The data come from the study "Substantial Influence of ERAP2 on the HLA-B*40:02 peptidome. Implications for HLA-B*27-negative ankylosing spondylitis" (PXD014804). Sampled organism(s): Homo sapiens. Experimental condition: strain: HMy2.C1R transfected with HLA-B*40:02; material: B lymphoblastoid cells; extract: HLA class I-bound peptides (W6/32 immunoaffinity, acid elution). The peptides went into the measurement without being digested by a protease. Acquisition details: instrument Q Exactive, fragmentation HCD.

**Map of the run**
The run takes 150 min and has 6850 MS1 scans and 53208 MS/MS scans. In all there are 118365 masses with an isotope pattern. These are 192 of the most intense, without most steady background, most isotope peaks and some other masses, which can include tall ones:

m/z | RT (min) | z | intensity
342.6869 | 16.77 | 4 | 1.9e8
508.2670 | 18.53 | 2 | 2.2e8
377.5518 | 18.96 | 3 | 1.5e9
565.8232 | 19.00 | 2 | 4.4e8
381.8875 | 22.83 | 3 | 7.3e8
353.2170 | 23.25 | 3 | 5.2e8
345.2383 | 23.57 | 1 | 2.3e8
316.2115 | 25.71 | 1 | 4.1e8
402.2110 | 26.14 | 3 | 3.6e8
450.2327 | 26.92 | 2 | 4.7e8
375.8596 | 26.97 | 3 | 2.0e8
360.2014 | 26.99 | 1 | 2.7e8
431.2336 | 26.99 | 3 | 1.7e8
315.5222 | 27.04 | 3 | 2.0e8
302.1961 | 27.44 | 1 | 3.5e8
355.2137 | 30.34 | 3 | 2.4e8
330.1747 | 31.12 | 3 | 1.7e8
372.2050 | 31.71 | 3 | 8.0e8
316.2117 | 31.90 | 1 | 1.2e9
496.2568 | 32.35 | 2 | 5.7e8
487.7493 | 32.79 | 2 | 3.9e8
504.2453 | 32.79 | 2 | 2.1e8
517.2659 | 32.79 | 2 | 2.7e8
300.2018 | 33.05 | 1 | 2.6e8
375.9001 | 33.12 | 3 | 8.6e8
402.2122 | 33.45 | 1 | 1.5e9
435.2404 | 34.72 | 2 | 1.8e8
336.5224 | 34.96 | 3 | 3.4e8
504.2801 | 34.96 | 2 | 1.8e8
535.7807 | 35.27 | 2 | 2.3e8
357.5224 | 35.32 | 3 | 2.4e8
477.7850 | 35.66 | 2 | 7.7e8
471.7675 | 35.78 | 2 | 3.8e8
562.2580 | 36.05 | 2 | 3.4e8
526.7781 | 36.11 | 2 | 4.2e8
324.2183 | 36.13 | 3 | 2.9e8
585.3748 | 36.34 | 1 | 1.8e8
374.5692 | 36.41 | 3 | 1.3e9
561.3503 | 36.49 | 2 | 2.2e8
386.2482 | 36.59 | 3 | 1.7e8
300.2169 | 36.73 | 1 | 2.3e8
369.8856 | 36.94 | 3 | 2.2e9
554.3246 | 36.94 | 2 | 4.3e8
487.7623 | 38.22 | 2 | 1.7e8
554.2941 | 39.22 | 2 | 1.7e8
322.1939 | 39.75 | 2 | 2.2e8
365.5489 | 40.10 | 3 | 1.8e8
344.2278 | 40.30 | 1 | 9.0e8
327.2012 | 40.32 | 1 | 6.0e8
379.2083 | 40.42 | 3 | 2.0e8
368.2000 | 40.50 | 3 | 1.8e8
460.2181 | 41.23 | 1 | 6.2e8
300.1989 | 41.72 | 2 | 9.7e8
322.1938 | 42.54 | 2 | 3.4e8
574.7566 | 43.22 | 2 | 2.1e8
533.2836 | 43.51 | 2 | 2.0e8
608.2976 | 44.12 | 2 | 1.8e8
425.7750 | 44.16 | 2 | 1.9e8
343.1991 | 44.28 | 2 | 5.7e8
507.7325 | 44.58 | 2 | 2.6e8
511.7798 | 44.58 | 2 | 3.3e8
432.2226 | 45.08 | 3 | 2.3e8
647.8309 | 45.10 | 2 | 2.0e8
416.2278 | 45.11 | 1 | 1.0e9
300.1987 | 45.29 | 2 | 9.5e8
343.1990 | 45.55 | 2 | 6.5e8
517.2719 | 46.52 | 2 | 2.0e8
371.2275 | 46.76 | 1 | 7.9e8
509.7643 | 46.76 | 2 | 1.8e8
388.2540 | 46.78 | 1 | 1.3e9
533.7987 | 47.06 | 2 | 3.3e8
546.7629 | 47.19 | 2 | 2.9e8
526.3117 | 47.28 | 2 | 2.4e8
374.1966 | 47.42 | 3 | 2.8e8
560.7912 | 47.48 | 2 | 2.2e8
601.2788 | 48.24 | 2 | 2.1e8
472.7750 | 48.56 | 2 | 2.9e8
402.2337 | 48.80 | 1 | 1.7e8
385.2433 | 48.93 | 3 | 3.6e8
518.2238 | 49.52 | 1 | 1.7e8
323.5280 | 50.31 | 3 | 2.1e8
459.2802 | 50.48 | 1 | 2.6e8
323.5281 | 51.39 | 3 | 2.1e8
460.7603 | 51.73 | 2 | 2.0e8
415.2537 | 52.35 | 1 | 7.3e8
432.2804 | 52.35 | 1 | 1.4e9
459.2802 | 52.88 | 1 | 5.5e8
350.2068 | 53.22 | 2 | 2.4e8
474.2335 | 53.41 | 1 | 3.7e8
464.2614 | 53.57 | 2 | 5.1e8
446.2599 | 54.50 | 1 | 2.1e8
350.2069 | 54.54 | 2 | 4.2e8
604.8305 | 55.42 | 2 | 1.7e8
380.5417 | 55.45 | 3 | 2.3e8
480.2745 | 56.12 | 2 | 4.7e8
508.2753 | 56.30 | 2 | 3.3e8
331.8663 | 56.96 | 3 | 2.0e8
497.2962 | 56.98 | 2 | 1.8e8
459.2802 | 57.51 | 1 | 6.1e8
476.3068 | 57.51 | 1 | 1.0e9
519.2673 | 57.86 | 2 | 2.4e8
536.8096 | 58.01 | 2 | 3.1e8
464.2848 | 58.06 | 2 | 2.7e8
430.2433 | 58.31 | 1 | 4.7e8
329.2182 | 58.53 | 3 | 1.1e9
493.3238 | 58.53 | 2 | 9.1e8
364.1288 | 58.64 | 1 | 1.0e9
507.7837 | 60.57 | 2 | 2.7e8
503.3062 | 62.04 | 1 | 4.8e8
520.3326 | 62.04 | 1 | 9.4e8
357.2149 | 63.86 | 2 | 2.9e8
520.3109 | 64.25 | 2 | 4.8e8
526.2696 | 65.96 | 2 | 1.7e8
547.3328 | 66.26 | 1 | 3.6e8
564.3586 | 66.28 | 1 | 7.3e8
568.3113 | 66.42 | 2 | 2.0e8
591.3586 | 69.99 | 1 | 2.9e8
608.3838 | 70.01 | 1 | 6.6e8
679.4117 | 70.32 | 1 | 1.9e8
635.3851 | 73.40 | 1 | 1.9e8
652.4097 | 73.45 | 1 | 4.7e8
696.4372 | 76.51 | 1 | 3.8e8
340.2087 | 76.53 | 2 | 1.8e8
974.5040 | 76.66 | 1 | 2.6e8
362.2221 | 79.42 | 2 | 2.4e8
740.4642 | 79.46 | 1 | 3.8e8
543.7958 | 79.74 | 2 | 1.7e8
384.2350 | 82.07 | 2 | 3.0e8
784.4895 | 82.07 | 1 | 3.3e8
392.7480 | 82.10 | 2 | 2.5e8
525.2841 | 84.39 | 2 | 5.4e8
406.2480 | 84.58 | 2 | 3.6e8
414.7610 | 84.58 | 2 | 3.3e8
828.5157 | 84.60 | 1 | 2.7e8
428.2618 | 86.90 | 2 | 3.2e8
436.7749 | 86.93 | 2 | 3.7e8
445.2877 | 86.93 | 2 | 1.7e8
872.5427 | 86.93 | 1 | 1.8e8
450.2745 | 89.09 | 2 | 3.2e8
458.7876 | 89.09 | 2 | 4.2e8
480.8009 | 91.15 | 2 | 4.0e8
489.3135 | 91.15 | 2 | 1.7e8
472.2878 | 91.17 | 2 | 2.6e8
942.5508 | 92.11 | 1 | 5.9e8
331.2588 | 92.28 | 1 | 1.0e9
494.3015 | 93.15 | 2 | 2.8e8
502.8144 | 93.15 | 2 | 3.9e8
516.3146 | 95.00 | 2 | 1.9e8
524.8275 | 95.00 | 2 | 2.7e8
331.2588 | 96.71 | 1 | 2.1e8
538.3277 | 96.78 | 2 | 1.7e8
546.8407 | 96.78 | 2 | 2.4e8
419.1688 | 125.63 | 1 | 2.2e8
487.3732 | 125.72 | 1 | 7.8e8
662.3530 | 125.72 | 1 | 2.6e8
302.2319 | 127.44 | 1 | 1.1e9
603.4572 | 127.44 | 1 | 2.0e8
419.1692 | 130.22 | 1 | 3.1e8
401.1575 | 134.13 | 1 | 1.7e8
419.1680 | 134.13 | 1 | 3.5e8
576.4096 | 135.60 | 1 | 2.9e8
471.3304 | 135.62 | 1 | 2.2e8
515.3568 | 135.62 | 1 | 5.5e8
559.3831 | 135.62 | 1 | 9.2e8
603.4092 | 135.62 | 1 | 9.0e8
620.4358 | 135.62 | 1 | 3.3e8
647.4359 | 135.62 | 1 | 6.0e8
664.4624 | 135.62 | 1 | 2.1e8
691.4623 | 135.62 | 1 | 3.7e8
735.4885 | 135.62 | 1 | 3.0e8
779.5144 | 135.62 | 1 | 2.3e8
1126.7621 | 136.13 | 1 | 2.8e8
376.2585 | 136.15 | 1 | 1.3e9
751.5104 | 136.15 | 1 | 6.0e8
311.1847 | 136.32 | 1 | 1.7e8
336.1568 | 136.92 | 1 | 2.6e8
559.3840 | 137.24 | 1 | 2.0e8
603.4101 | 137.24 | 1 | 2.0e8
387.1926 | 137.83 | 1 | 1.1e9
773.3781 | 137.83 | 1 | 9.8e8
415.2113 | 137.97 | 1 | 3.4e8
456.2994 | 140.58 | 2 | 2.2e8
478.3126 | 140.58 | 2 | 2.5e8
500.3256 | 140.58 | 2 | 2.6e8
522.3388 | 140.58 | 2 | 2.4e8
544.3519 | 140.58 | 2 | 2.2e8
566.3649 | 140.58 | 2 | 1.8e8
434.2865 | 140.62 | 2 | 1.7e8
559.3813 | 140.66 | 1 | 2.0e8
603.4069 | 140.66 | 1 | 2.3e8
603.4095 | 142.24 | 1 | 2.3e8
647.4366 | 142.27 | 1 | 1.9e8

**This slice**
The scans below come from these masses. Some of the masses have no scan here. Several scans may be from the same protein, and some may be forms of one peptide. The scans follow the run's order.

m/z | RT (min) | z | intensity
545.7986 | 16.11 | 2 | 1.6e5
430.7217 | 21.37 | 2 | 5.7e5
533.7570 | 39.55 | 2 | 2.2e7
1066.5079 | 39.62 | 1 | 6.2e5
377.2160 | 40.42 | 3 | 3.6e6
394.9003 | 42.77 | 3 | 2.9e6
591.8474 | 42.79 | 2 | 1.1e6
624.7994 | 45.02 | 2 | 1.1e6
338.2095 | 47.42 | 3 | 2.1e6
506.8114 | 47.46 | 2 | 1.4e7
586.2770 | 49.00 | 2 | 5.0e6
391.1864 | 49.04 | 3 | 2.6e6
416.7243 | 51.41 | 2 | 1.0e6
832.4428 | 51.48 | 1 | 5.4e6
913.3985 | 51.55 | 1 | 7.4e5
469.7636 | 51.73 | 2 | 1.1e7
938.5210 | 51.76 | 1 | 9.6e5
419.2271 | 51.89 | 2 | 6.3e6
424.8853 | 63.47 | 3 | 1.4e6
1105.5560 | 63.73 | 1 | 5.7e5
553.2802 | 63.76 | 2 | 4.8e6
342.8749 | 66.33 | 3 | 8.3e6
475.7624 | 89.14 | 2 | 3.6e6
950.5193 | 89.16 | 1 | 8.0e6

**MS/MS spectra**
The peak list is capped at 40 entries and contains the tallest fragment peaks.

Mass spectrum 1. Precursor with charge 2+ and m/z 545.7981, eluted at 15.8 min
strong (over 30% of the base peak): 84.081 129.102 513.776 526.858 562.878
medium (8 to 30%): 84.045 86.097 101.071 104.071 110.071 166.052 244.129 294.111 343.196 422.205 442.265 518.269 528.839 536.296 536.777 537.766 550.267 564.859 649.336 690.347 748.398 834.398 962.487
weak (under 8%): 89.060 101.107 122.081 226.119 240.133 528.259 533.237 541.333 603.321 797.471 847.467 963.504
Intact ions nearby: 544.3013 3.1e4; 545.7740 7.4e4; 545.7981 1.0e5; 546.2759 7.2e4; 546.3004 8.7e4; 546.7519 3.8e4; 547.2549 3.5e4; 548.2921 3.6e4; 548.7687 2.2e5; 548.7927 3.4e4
Suggested sequence: KDVVVQKQM(+15.99), probability 99%
From: 26S proteasome non-ATPase regulatory subunit 2 (PSMD2, Q13200)
Interpreted peaks:
- Imm-Q-NH3, 84.045
- Imm-K-NH3, 84.081
- Imm-Q, 101.071
- a1, 101.107
- y1, 166.052
- b2-H2O, 226.119
- b2, 244.129
- y2, 294.111
- b3, 343.196
- y3, 422.205
- b4, 442.265
- y4-NH3, 533.237
- b5, 541.333
- y4, 550.267
- y5, 649.336
- y6, 748.398
- y7, 847.467
- y8, 962.487

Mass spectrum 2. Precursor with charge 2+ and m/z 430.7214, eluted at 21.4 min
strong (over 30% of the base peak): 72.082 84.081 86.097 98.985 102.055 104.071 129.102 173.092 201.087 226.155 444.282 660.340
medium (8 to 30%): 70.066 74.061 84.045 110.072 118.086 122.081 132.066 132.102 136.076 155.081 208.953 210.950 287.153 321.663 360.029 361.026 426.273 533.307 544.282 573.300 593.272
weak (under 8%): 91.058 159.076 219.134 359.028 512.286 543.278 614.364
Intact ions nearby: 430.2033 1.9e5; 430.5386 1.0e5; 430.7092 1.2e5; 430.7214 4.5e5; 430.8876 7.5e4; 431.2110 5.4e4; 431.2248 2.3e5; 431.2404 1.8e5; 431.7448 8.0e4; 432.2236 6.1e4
Suggested sequence: AETDPKTV, probability 95%
From: Heat shock factor-binding protein 1 (HSBP1, O75506)
Interpreted peaks:
- Imm-P, 70.066
- Imm-V, 72.082
- Imm-T, 74.061
- Imm-E-H2O, 84.045
- Imm-K-NH3, 84.081
- Imm-E, 102.055
- y1, 118.086
- a2, 173.092
- b2, 201.087
- y2, 219.134
- y4-H2O, 426.273
- y4, 444.282

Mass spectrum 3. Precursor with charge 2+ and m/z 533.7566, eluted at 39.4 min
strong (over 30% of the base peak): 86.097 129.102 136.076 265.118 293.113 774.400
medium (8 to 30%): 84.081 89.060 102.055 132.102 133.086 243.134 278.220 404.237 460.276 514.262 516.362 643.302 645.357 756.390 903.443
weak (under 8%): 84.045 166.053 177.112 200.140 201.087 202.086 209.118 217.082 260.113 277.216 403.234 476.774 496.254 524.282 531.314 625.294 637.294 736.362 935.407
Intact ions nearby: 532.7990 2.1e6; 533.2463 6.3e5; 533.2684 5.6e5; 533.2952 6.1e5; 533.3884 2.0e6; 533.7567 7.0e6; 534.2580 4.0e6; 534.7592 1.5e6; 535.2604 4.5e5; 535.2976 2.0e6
Suggested sequence: YEENAKAEL, probability 99%
From: BBSome complex member BBS2 (BBS2, Q9BXC9)
Interpreted peaks:
- Imm-E-H2O, 84.045
- Imm-K-NH3, 84.081
- Imm-L/I, 86.097
- Imm-E, 102.055
- y1, 132.102
- Imm-Y, 136.076
- int(AK), 200.140
- int(AE), 201.087
- y2-H2O, 243.134
- a2, 265.118
- b2, 293.113
- y4, 460.276
- y5, 531.314
- y6, 645.357
- y7-H2O, 756.390
- y7, 774.400
- y8, 903.443
- b8, 935.407

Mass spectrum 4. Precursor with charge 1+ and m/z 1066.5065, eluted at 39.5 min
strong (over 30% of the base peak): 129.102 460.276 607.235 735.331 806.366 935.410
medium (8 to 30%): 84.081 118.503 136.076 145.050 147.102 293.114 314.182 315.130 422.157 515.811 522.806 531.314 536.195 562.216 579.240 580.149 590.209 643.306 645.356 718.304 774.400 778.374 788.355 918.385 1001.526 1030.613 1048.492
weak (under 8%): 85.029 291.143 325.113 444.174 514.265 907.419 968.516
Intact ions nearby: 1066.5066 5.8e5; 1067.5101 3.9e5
The same neutral mass as scan 3, at another charge and at about the same time. The peaks in common include that scan's b2, b8, y4, y5, y6 and y7.
Suggested sequence: YEENAKAEL, probability 99%
From: BBSome complex member BBS2 (BBS2, Q9BXC9)
Interpreted peaks:
- Imm-K-NH3, 84.081
- Imm-Y, 136.076
- b2, 293.114
- int(NAK), 314.182
- int(ENA), 315.130
- b3, 422.157
- int(EENA), 444.174
- y4, 460.276
- y5, 531.314
- b4, 536.195
- a5, 579.240
- b5-NH3, 590.209
- b5, 607.235
- y6, 645.356
- b6-NH3, 718.304
- b6, 735.331
- y7, 774.400
- a7, 778.374
- b7-H2O, 788.355
- b7, 806.366
- a8, 907.419
- b8-NH3, 918.385
- b8, 935.410
- precursor-H2O, 1048.492

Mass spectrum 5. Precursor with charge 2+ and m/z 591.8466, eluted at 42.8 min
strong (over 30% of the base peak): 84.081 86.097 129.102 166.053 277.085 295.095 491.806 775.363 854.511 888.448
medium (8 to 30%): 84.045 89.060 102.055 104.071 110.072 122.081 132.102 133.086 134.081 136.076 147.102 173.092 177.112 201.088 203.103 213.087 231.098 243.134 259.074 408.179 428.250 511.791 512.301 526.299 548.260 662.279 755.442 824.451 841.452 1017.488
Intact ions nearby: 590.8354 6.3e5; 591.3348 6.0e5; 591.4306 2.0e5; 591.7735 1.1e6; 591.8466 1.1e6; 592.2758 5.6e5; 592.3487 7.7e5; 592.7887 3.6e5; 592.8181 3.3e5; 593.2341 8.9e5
Suggested sequence: AEKVQREPLL, probability 99%
From: 26S proteasome non-ATPase regulatory subunit 2 (PSMD2, Q13200)
Interpreted peaks:
- Imm-E-H2O, 84.045
- Imm-K-NH3, 84.081
- Imm-L/I, 86.097
- Imm-E, 102.055
- y1, 132.102
- a2, 173.092
- b2, 201.088
- b4, 428.250
- y8²⁺, 491.806
- b9²⁺, 526.299
- y6, 755.442
- b7, 841.452
- y7, 854.511

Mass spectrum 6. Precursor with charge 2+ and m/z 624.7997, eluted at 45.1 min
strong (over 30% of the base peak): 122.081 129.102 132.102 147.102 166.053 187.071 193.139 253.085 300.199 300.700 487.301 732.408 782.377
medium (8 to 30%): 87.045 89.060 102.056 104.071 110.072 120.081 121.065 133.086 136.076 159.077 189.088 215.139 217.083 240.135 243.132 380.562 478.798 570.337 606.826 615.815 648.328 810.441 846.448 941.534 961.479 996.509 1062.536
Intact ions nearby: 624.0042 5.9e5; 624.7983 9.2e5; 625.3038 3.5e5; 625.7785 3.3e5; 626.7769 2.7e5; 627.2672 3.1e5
Suggested sequence: GETDNPRLLSM(+15.99), probability 99%
From: Proto-oncogene c-Rel (REL, Q04864)
Interpreted peaks:
- Imm-E, 102.056
- a2, 159.077
- y1, 166.053
- b2, 187.071
- y2-CH4SO, 189.088
- y2, 253.085
- y6, 732.408
- y7, 846.448
- y8, 961.479
- b9, 996.509

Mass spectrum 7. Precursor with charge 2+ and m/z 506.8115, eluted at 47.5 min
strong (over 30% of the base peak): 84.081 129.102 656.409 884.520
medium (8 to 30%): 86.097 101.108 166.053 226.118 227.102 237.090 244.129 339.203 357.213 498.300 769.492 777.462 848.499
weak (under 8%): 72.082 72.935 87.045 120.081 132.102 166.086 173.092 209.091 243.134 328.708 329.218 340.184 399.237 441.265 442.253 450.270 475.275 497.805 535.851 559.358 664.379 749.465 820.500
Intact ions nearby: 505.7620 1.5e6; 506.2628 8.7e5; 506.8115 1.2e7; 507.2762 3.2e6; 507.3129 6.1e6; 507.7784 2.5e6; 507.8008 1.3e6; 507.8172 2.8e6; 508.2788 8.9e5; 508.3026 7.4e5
Suggested sequence: KDIPARVTL, probability 99%
From: Eukaryotic translation initiation factor 3 subunit B (EIF3B, P55884)
Interpreted peaks:
- Imm-V, 72.082
- Imm-K-NH3, 84.081
- Imm-L/I, 86.097
- a1, 101.108
- y1, 132.102
- b2-H2O, 226.118
- b2-NH3, 227.102
- b2, 244.129
- y6²⁺, 328.708
- a3, 329.218
- b3-H2O, 339.203
- b3-NH3, 340.184
- b3, 357.213
- b8²⁺, 441.265
- precursor-H2O²⁺, 497.805
- precursor-NH3²⁺, 498.300
- y5, 559.358
- y6, 656.409
- b6-NH3, 664.379
- y7, 769.492
- y8, 884.520

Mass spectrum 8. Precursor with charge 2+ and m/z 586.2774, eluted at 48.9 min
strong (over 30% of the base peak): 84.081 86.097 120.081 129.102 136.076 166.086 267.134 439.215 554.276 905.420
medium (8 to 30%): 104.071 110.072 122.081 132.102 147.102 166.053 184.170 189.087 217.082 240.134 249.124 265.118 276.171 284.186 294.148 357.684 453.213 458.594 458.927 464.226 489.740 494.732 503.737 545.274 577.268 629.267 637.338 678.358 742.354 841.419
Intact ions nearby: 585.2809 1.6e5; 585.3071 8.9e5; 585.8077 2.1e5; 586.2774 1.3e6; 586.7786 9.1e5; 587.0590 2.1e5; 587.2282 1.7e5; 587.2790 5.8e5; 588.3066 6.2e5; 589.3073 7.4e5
Suggested sequence: SEKHM(+15.99)IYTF, probability 99%
From: Muskelin (MKLN1, Q9UL63)
Interpreted peaks:
- Imm-K-NH3, 84.081
- Imm-L/I, 86.097
- Imm-H, 110.072
- Imm-F, 120.081
- Imm-Y, 136.076
- y1, 166.086
- a2, 189.087
- b2, 217.082
- y2-H2O, 249.124
- int(YT), 265.118
- y2, 267.134
- b7²⁺, 453.213
- b4-H2O, 464.226
- b8-H2O²⁺, 494.732
- b8²⁺, 503.737
- precursor-CH4SO²⁺, 554.276
- precursor-H2O²⁺, 577.268
- b5, 629.267
- b6-CH4SO, 678.358
- b6, 742.354
- b7-CH4SO, 841.419
- b7, 905.420

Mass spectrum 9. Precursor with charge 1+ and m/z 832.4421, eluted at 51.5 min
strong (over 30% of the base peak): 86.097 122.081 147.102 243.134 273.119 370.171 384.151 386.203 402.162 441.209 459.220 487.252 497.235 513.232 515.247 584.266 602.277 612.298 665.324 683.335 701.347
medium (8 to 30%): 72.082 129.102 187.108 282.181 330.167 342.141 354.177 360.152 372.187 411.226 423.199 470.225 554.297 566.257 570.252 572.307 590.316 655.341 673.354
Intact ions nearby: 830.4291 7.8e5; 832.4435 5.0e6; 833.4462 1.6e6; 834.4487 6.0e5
Suggested sequence: LESGGASVI, probability 90%; LENASSVI, probability 5%
From: SUN domain-containing protein 2 (SUN2, Q9UH99)
Interpreted peaks (top candidate):
- Imm-V, 72.082
- Imm-L/I, 86.097
- int(SV), 187.108
- b2, 243.134
- int(SGGA), 273.119
- b3, 330.167
- a6, 487.252
- b6-H2O, 497.235
- b6, 515.247
- y7-H2O, 572.307
- b7-H2O, 584.266
- y7, 590.316
- b7, 602.277
- a8, 673.354
- b8-H2O, 683.335
- b8, 701.347

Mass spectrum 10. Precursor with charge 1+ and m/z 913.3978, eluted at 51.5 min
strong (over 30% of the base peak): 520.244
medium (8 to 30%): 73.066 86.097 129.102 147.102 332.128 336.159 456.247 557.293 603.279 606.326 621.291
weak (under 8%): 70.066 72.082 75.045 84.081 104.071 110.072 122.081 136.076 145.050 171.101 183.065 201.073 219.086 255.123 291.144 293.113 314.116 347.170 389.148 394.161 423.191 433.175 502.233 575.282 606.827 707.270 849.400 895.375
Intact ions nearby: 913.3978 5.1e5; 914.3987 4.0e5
Suggested sequence: YETPSM(+15.99)GL, probability 99%
From: Eukaryotic translation initiation factor 3 subunit B (EIF3B, P55884)
Interpreted peaks:
- Imm-P, 70.066
- Imm-L/I, 86.097
- Imm-Y, 136.076
- b2, 293.113
- int(PSM(+15.99)-H2O), 314.116
- int(PSM(+15.99)), 332.128
- y3, 336.159
- int(PSM(+15.99)G), 389.148
- b3, 394.161
- y4, 423.191
- int(TPSM(+15.99)), 433.175
- y5-CH4SO, 456.247
- y5-H2O, 502.233
- y5, 520.244
- y6-CH4SO, 557.293
- y6-H2O, 603.279
- y6, 621.291
- b6-H2O, 707.270
- precursor-CH4SO, 849.400

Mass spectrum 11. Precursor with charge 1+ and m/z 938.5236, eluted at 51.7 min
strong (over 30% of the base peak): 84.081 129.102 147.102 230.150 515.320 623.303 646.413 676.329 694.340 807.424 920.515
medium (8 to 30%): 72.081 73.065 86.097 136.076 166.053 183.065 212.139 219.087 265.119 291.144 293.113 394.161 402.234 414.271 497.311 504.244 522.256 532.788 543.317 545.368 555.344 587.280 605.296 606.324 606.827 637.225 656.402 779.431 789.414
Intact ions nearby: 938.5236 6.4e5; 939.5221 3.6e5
Suggested sequence: YETKTALL, probability 99%
From: SUN domain-containing protein 2 (SUN2, Q9UH99)
Interpreted peaks:
- Imm-K-NH3, 84.081
- Imm-L/I, 86.097
- Imm-Y, 136.076
- int(TK-H2O), 212.139
- int(TK), 230.150
- a2, 265.119
- b2, 293.113
- b3, 394.161
- int(TKTA), 402.234
- int(KTAL), 414.271
- b4-H2O, 504.244
- b4, 522.256
- y5, 545.368
- b5-H2O, 605.296
- b5, 623.303
- y6, 646.413
- b6-H2O, 676.329
- b6, 694.340
- a7, 779.431
- b7-H2O, 789.414
- b7, 807.424
- precursor-H2O, 920.515

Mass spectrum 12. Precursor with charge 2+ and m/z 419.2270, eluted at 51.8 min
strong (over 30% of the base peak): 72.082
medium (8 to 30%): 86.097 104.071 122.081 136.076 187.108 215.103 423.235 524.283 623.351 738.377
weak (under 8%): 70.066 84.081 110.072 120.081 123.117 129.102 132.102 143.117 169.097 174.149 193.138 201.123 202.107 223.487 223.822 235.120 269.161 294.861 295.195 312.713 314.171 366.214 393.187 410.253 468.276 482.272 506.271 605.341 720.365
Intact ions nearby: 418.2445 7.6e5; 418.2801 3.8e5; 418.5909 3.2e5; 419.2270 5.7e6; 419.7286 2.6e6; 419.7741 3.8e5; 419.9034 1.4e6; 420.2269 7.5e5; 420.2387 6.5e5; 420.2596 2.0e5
Suggested sequence: VDVTGPHL, probability 99%
From: Proteasome subunit beta type-7 (PSMB7, Q99436)
Interpreted peaks:
- Imm-P, 70.066
- Imm-V, 72.082
- Imm-L/I, 86.097
- Imm-H, 110.072
- y1, 132.102
- a2, 187.108
- int(VT), 201.123
- b2, 215.103
- int(PH), 235.120
- y2, 269.161
- b3, 314.171
- y3, 366.214
- int(TGPH), 393.187
- y4, 423.235
- y5-H2O, 506.271
- y5, 524.283
- y6-H2O, 605.341
- y6, 623.351
- y7-H2O, 720.365
- y7, 738.377

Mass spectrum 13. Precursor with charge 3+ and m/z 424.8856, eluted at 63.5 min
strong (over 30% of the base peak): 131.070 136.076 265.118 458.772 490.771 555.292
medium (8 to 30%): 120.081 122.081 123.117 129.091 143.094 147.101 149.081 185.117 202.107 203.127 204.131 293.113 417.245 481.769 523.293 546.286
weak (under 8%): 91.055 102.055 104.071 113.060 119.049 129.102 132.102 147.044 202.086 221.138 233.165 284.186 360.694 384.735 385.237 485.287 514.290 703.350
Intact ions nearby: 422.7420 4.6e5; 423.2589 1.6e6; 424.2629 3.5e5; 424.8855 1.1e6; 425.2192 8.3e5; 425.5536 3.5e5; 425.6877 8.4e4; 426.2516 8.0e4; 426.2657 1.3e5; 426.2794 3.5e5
Suggested sequence: YEFILERRM(+15.99), probability 99%
From: Interferon-related developmental regulator 1 (IFRD1, O00458)
Interpreted peaks:
- Imm-E, 102.055
- Imm-F, 120.081
- Imm-Y, 136.076
- a2, 265.118
- b2, 293.113
- y5²⁺, 360.694
- y7-CH4SO²⁺, 458.772
- y7-H2O²⁺, 481.769
- y7²⁺, 490.771
- y8-CH4SO²⁺, 523.293
- y8-H2O²⁺, 546.286
- y8²⁺, 555.292
- y5-NH3, 703.350

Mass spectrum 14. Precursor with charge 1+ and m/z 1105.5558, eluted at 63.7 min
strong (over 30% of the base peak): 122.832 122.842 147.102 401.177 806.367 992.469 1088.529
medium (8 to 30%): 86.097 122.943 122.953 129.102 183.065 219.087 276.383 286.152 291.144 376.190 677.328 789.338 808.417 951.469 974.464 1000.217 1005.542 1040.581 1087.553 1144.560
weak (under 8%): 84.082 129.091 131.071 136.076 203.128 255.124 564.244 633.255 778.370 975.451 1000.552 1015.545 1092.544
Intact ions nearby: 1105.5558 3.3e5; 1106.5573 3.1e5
Suggested sequence: REDYIEPAL, probability 99%
From: Lysine-specific demethylase 4A (KDM4A, O75164)
Interpreted peaks:
- Imm-L/I, 86.097
- Imm-Y, 136.076
- b2, 286.152
- b3, 401.177
- b4, 564.244
- b5, 677.328
- a6, 778.370
- b6-NH3, 789.338
- b6, 806.367
- b8, 974.464
- precursor-H2O, 1087.553
- precursor-NH3, 1088.529

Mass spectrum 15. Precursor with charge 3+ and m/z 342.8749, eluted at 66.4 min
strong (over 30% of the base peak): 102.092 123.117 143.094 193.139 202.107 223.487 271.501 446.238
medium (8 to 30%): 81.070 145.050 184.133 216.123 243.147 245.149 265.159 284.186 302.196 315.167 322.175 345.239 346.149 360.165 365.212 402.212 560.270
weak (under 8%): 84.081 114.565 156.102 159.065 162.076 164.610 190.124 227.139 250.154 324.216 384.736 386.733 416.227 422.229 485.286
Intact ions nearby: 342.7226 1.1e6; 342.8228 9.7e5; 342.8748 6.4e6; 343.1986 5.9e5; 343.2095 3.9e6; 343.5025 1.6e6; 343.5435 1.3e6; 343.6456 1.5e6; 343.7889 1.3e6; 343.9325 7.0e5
Suggested sequence: no reliable match

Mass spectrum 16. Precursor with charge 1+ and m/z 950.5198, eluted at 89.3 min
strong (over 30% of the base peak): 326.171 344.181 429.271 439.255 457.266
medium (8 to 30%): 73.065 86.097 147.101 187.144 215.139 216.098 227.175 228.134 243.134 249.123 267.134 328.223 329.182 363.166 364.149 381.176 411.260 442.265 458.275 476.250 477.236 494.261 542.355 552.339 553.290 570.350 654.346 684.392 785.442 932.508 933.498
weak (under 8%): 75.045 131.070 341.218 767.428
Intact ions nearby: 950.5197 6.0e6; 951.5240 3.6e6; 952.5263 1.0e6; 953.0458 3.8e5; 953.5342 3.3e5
Suggested sequence: IETIINTF, probability 99%
From: Protein S100-A9 (S100A9, P06702)
Interpreted peaks:
- Imm-L/I, 86.097
- a2, 215.139
- int(NT), 216.098
- int(II), 227.175
- int(IN), 228.134
- b2, 243.134
- y2-H2O, 249.123
- y2, 267.134
- int(TII), 328.223
- int(INT), 329.182
- int(IIN), 341.218
- b3, 344.181
- y3-H2O, 363.166
- y3, 381.176
- a4, 429.271
- b4-H2O, 439.255
- int(TIIN), 442.265
- b4, 457.266
- y4-H2O, 476.250
- y4-NH3, 477.236
- y4, 494.261
- a5, 542.355
- b5-H2O, 552.339
- b5, 570.350
- b6, 684.392
- b7-H2O, 767.428
- b7, 785.442
- precursor-H2O, 932.508
- precursor-NH3, 933.498

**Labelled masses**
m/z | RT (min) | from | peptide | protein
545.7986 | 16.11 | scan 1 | KDVVVQKQM(+15.99) | PSMD2
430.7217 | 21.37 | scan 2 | AETDPKTV | HSBP1
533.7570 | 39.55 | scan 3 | YEENAKAEL | BBS2
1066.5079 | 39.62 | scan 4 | YEENAKAEL | BBS2
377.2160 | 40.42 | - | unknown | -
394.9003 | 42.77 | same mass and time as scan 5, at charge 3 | AEKVQREPLL | PSMD2
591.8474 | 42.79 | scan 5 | AEKVQREPLL | PSMD2
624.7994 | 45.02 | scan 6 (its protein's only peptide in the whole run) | GETDNPRLLSM(+15.99) | REL (rests on one peptide)
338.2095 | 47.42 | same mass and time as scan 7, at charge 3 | KDIPARVTL | EIF3B
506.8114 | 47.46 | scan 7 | KDIPARVTL | EIF3B
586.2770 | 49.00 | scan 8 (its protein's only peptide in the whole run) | SEKHM(+15.99)IYTF | MKLN1 (rests on one peptide)
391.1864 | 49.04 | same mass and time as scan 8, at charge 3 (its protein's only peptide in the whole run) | SEKHM(+15.99)IYTF | MKLN1 (rests on one peptide)
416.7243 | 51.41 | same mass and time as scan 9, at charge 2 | LESGGASVI | SUN2
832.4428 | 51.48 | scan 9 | LESGGASVI | SUN2
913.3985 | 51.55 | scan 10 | YETPSM(+15.99)GL | EIF3B
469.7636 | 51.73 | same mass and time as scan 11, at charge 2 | YETKTALL | SUN2
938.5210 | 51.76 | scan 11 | YETKTALL | SUN2
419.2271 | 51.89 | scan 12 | VDVTGPHL | PSMB7
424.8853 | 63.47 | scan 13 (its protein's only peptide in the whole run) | YEFILERRM(+15.99) | IFRD1 (rests on one peptide)
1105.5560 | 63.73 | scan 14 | REDYIEPAL | KDM4A
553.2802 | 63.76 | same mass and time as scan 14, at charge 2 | REDYIEPAL | KDM4A
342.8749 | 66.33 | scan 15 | unknown | -
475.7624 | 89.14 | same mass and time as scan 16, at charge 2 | IETIINTF | S100A9
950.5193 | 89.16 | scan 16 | IETIINTF | S100A9

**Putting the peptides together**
- Scans 1 and 5: 2 peptides of 26S proteasome non-ATPase regulatory subunit 2 (PSMD2, Q13200). These scans cover residues 176-185 and 286-294 of its 908 residues.
- Scans 7 and 10: 2 peptides of Eukaryotic translation initiation factor 3 subunit B (EIF3B, P55884). These scans cover residues 449-456 and 487-495 of its 814 residues.
- Scans 9 and 11: 2 peptides of SUN domain-containing protein 2 (SUN2, Q9UH99). These scans cover residues 551-559 and 567-574 of its 717 residues.